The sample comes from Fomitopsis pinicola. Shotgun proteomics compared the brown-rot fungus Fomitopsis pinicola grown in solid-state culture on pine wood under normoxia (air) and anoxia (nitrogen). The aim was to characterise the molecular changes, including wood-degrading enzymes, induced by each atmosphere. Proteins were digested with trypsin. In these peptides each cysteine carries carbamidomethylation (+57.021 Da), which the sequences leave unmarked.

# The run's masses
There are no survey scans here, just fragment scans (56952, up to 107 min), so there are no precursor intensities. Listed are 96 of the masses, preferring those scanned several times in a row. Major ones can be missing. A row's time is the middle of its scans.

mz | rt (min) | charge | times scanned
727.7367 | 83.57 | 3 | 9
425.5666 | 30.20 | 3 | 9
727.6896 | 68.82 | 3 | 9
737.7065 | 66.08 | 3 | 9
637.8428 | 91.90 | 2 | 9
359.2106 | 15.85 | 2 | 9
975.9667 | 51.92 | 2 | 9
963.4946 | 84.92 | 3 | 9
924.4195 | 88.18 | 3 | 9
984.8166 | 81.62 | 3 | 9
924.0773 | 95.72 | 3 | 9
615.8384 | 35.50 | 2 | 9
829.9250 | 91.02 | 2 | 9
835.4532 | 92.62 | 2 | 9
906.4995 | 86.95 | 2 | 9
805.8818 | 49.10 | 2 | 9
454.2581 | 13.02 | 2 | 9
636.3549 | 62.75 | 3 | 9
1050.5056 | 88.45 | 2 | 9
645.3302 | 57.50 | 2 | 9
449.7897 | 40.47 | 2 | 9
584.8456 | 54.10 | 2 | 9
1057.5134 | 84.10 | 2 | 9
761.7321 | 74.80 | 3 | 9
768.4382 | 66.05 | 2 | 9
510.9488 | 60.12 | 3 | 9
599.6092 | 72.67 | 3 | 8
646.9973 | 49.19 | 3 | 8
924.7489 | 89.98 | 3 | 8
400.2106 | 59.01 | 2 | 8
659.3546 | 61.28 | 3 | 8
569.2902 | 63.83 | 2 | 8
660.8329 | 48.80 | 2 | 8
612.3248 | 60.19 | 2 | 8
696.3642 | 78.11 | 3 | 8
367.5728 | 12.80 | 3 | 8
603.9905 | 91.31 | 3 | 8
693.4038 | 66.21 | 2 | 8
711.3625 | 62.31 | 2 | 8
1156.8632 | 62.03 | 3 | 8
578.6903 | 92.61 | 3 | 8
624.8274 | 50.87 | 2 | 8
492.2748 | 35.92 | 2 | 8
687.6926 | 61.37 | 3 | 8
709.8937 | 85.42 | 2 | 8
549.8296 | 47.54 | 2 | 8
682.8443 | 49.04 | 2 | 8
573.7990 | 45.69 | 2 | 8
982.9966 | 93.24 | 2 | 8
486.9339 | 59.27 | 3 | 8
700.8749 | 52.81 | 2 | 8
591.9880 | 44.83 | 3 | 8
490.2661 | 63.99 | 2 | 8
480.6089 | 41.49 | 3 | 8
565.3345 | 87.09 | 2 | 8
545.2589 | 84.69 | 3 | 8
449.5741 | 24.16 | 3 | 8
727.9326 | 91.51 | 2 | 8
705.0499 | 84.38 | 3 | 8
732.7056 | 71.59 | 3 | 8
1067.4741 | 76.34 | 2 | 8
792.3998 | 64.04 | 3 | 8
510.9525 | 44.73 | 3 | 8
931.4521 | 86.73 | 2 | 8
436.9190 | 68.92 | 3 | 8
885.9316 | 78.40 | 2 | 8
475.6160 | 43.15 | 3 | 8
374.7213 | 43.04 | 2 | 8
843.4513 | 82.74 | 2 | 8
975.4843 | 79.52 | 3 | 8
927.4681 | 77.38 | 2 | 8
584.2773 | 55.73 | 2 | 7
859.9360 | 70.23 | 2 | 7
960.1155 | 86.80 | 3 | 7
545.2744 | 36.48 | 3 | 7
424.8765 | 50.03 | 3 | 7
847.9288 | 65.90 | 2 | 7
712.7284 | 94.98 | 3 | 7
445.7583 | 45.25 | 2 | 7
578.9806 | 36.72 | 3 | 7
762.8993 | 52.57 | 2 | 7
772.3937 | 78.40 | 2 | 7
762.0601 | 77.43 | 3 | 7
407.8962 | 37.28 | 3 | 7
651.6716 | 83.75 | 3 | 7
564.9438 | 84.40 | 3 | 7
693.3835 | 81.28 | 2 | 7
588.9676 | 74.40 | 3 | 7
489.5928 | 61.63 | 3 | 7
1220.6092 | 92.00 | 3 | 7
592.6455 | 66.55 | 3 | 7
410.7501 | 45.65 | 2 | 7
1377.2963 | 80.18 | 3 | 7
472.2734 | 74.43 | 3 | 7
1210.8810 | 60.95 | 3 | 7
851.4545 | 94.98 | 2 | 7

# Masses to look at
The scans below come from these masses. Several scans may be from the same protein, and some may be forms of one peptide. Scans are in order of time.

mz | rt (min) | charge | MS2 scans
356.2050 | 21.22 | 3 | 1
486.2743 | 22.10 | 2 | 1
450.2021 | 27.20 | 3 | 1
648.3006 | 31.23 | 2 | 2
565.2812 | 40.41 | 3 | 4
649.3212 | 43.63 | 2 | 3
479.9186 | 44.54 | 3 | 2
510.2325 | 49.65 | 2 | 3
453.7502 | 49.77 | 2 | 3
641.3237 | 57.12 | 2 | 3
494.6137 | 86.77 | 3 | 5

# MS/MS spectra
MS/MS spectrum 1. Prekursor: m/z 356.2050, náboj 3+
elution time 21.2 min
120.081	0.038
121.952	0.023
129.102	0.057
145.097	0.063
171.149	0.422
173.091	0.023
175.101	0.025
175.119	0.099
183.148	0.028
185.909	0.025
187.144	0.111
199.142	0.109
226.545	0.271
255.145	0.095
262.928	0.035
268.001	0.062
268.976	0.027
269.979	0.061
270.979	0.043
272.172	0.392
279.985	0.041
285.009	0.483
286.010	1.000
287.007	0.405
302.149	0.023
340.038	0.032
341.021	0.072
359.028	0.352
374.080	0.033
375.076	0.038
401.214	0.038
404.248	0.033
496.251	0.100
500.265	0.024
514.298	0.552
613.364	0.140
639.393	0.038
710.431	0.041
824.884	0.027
Sequence: TASPALTHLR
Probability: 90%
Could also be: none found
Annotation:
ion	m/z
y(1)+	175.119
y(5)+	639.393
y(6)+	710.431
y(7)++	404.248
b(2)+	173.091
y(4)-NH3++	255.145
a(2)+	145.097

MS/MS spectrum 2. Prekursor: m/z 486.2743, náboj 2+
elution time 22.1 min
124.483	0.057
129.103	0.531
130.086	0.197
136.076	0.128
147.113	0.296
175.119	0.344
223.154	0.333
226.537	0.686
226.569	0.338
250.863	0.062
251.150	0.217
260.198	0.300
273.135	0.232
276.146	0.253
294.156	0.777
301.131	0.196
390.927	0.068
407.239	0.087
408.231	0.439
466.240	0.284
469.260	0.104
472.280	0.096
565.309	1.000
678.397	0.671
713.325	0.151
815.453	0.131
Sequence: GVHIVGYAR
Probability: 99%
Could also be: none found
Annotation:
ion	m/z
y(1)+	175.119
y(4)+	466.240
y(5)+	565.309
y(6)+	678.397
y(7)+	815.453
y(7)++	408.231
b(3)+	294.156
b(4)+	407.239
b(3)-H2O+	276.146
a(2)+	129.103
internal HI-CO	223.154
internal HI	251.150
imm(Y)	136.076

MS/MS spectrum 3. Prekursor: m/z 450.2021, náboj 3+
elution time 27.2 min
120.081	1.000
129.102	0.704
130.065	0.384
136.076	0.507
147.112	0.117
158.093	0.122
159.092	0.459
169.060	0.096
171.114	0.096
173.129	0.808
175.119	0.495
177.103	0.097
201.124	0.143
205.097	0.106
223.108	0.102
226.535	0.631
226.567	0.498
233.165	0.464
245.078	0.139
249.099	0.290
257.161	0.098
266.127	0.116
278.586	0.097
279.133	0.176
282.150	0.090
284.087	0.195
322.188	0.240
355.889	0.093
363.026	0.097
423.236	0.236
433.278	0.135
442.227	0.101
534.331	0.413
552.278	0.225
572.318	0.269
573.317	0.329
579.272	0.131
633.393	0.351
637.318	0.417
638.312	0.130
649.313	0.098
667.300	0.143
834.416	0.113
Sequence: QHWTEDETFR
Probability: 99%
Could also be: none found
Annotation:
ion	m/z
y(1)+	175.119
y(2)+	322.188
y(3)+	423.236
y(4)+	552.278
y(5)+	667.300
b(2)+	266.127
y(1)-NH3+	158.093
b(2)-NH3+	249.099
imm(F)	120.081
imm(W)	159.092

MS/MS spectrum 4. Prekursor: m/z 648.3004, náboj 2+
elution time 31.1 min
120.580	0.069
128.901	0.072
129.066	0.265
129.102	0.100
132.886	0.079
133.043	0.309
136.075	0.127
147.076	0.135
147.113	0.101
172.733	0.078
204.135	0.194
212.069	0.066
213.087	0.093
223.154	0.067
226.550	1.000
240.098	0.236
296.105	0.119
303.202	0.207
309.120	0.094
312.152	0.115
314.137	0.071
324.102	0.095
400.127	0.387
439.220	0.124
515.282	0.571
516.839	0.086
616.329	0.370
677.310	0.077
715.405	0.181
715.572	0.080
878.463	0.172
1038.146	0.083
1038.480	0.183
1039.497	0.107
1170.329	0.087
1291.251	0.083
Sequence: EQCYVTPDVGK
Probability: 99%
Could also be: none found
Annotation:
ion	m/z
y(1)+	147.113
y(2)+	204.135
y(3)+	303.202
y(5)+	515.282
y(6)+	616.329
y(7)+	715.405
y(8)+	878.463
y(9)+	1038.480
y(1)-H2O+	129.102
b(2)-H2O+	240.098
b(3)-H2O+	400.127
internal PD	213.087
internal CY-CO	296.105
internal PDV	312.152
internal TPD	314.137
internal CY	324.102
imm(C(cam))	133.043
imm(Y)	136.075

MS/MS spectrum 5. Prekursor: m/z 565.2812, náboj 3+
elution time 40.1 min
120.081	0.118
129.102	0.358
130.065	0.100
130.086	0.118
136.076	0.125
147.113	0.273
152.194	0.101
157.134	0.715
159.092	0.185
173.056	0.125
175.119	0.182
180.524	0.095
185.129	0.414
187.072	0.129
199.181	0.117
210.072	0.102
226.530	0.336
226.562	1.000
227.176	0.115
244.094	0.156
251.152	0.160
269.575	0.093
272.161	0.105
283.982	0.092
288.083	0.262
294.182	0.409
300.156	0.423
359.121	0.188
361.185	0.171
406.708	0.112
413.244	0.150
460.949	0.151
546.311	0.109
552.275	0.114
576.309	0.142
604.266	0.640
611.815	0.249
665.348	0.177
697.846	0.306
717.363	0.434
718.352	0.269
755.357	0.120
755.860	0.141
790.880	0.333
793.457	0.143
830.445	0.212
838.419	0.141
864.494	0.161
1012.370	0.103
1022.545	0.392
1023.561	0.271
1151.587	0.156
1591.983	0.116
Sequence: IADGDAEGTAKLEEFK
Probability: 99%
Could also be: none found
Annotation:
ion	m/z
y(1)+	147.113
y(2)+	294.182
y(4)+	552.275
y(5)+	665.348
y(6)+	793.457
y(7)+	864.494
y(9)+	1022.545
y(10)+	1151.587
y(10)++	576.309
y(11)++	611.815
y(13)++	697.846
y(14)++	755.357
y(15)++	790.880
b(2)+	185.129
b(3)+	300.156
y(1)-H2O+	129.102
y(1)-NH3+	130.086
a(2)+	157.134
a(3)+	272.161
internal DG	173.056
internal AD	187.072
internal ADG	244.094
internal DGD	288.083
internal ADGD	359.121
imm(F)	120.081
y(14)++ isotope	755.860

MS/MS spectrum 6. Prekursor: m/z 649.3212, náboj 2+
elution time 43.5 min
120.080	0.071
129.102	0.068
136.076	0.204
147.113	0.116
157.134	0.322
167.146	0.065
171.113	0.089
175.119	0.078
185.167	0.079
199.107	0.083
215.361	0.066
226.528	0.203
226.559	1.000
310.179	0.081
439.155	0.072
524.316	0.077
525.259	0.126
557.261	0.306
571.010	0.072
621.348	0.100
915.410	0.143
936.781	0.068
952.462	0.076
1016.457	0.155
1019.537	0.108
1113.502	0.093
Sequence: AIPTEM(+15.99)DLTYK
Probability: 99%
Could also be: none found
Annotation:
ion	m/z
y(1)+	147.113
y(2)+	310.179
y(4)+	524.316
y(7)+	915.410
y(8)+	1016.457
y(9)+	1113.502
y(9)++	557.261
y(1)-H2O+	129.102
y(8)-CH4SO+	952.462
y(9)-CH4SO++	525.259
a(2)+	157.134
imm(Y)	136.076

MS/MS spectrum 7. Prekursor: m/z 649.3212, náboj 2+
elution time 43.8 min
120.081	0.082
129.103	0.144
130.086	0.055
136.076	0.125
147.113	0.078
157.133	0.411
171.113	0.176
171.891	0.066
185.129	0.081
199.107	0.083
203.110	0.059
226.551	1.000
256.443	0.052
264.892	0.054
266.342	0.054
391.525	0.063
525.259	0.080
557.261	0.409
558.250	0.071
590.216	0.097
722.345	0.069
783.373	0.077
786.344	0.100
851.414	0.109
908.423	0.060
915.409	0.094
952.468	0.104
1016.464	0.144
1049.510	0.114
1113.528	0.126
The same precursor as scan 6 and at about the same time. Shared peaks include that scan's y(1)+, y(7)+, y(8)+ and y(9)++.
Sequence: AIPTEM(+15.99)DLTYK
Probability: 90%
Could also be: none found
Annotation:
ion	m/z
y(1)+	147.113
y(7)+	915.409
y(8)+	1016.464
y(9)++	557.261
b(2)+	185.129
y(1)-H2O+	129.103
y(1)-NH3+	130.086
y(7)-CH4SO+	851.414
y(8)-CH4SO+	952.468
y(9)-CH4SO+	1049.510
y(9)-CH4SO++	525.259
a(2)+	157.133
internal PTEM(+15.99)D	590.216
imm(Y)	136.076

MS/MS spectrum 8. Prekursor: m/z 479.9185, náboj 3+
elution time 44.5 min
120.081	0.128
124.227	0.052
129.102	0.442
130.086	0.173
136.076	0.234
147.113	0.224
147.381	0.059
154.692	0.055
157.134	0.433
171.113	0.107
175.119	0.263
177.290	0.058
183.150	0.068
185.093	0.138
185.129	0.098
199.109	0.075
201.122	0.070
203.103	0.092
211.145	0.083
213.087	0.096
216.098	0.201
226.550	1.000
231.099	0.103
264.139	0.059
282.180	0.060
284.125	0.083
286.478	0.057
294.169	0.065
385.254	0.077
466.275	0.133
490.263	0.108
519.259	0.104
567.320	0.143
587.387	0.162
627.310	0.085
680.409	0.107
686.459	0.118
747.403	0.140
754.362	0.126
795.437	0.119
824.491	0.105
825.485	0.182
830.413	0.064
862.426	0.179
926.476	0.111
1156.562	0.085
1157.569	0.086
Compared with scan 7, the neutral mass is about 140.11 Da heavier. Recurring here: that scan's b(2)+. Moved by the same mass, divided by the ion's charge: scan 7's y(8)+ to 1156.562 (y(9)+ here), y(9)++ to 627.310 (y(10)++ here).
Sequence: AIPTEMDLTYKR
Probability: 99%
Could also be: none found
Annotation:
ion	m/z
y(1)+	175.119
y(3)+	466.275
y(4)+	567.320
y(5)+	680.409
y(6)+	795.437
y(7)+	926.476
y(9)+	1156.562
y(10)++	627.310
b(2)+	185.129
b(3)+	282.180
y(8)-H2O++	519.259
a(2)+	157.134
imm(Y)	136.076
y(9)+ isotope	1157.569

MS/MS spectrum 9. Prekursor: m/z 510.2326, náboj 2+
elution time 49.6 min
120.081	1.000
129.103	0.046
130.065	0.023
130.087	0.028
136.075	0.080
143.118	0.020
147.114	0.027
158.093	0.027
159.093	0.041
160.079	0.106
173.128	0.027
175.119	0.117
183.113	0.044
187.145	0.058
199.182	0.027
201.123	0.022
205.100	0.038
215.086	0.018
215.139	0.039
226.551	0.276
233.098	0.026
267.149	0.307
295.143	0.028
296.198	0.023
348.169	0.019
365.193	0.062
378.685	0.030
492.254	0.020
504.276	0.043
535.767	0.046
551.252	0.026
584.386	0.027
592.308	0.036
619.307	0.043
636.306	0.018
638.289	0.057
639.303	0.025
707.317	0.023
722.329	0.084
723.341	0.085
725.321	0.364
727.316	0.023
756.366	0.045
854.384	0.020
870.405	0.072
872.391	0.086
Sequence: none found

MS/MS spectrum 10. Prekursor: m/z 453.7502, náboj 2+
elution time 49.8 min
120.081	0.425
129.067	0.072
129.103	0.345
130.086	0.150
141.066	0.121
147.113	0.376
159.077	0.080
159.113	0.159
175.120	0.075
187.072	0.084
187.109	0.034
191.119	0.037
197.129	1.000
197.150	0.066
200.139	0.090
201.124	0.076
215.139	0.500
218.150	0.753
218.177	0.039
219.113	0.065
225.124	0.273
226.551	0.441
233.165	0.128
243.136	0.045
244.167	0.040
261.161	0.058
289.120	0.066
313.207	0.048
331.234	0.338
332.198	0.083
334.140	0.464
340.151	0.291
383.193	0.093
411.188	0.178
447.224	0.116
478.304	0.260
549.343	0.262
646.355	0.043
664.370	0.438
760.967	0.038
Sequence: ELDAFIAK
Probability: 99%
Could also be: none found
Annotation:
ion	m/z
y(1)+	147.113
y(2)+	218.150
y(3)+	331.234
y(4)+	478.304
y(5)+	549.343
y(6)+	664.370
b(2)+	243.136
y(1)-H2O+	129.103
y(1)-NH3+	130.086
y(2)-H2O+	200.139
y(2)-NH3+	201.124
y(6)-H2O+	646.355
b(2)-H2O+	225.124
b(3)-H2O+	340.151
b(4)-H2O+	411.188
a(2)+	215.139
internal DA-CO	159.077
internal DA	187.072
internal AF-CO	191.119
internal AF	219.113
internal FI-CO	233.165
internal FI	261.161
internal AFI	332.198
internal DAF	334.140
internal LDAF	447.224
imm(F)	120.081

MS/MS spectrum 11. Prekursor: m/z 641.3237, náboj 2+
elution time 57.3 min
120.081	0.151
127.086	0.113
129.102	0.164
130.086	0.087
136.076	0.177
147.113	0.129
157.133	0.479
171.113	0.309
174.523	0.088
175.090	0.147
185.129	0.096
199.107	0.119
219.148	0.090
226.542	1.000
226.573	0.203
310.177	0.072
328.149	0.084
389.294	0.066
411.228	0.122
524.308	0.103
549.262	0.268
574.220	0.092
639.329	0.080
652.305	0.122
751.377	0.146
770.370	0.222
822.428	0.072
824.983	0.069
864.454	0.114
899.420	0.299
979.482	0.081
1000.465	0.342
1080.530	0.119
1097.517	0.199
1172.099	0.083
Against scan 6, the neutral mass is about 15.99 Da lighter. The peaks in common include that scan's y(1)+, y(2)+ and y(4)+. Shifted by that mass, divided by the ion's charge: scan 6's y(7)+ to 899.420, y(8)+ to 1000.465, y(9)+ to 1097.517, y(9)++ to 549.262.
Sequence: AIPTEMDLTYK
Probability: 99%
Could also be: none found
Annotation:
ion	m/z
y(1)+	147.113
y(2)+	310.177
y(3)+	411.228
y(4)+	524.308
y(5)+	639.329
y(6)+	770.370
y(7)+	899.420
y(8)+	1000.465
y(9)+	1097.517
y(9)++	549.262
b(2)+	185.129
y(1)-H2O+	129.102
y(1)-NH3+	130.086
a(2)+	157.133
internal PT-CO	171.113
internal PT	199.107
internal PTE	328.149
internal PTEMD	574.220
imm(Y)	136.076

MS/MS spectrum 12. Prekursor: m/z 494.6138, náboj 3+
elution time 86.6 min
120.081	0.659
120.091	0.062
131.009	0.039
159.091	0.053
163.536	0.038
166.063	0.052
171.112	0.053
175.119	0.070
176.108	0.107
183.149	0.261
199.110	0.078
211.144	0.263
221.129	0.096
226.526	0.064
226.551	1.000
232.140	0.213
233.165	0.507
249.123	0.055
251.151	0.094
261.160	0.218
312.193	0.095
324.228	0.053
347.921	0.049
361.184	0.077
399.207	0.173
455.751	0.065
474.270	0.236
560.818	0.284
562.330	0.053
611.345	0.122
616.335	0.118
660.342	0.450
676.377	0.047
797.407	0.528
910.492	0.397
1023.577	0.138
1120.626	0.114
Sequence: IFTPILHWIEGR
Probability: 99%
Could also be: none found
Annotation:
ion	m/z
y(1)+	175.119
y(2)+	232.140
y(3)+	361.184
y(4)+	474.270
y(5)+	660.342
y(6)+	797.407
y(6)++	399.207
y(7)+	910.492
y(7)++	455.751
y(8)+	1023.577
y(9)+	1120.626
y(9)++	560.818
y(10)++	611.345
b(2)+	261.160
a(2)+	233.165
internal TP-CO	171.112
internal PI-CO	183.149
internal TP	199.110
internal PI	211.144
internal FT-CO	221.129
internal FT	249.123
internal LH	251.151
internal TPI	312.193
internal PIL	324.228
imm(F)	120.081
imm(W)	159.091

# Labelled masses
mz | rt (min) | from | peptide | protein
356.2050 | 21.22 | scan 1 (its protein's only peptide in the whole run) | TASPALTHLR | Phospholipid-transporting ATPase (S8E1A2) (rests on one peptide)
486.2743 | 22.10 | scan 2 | GVHIVGYAR | Glucose-6-phosphate 1-dehydrogenase (S8F9M8)
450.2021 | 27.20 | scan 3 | QHWTEDETFR | Glucose-6-phosphate 1-dehydrogenase (S8F9M8)
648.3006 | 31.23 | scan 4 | EQCYVTPDVGK | Glucose-6-phosphate 1-dehydrogenase (S8F9M8)
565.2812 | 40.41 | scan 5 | IADGDAEGTAKLEEFK | Glucose-6-phosphate 1-dehydrogenase (S8F9M8)
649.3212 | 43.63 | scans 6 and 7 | AIPTEM(+15.99)DLTYK | Glucose-6-phosphate 1-dehydrogenase (S8F9M8)
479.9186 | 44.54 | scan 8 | AIPTEMDLTYKR | Glucose-6-phosphate 1-dehydrogenase (S8F9M8)
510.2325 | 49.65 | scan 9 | no label | -
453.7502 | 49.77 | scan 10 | ELDAFIAK | Glucose-6-phosphate 1-dehydrogenase (S8F9M8)
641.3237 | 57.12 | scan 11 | AIPTEMDLTYK | Glucose-6-phosphate 1-dehydrogenase (S8F9M8)
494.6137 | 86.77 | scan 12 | IFTPILHWIEGR | Glucose-6-phosphate 1-dehydrogenase (S8F9M8)

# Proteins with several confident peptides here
- Scans 2, 3, 4, 5, 6, 7, 8, 10, 11 and 12: 8 peptides of Glucose-6-phosphate 1-dehydrogenase (FOMPIDRAFT_1025831, S8F9M8, Fomitopsis schrenkii). These scans cover residues 44-52, 70-85, 142-152, 177-186, 397-408, 446-457 and 476-483 of its 503 residues.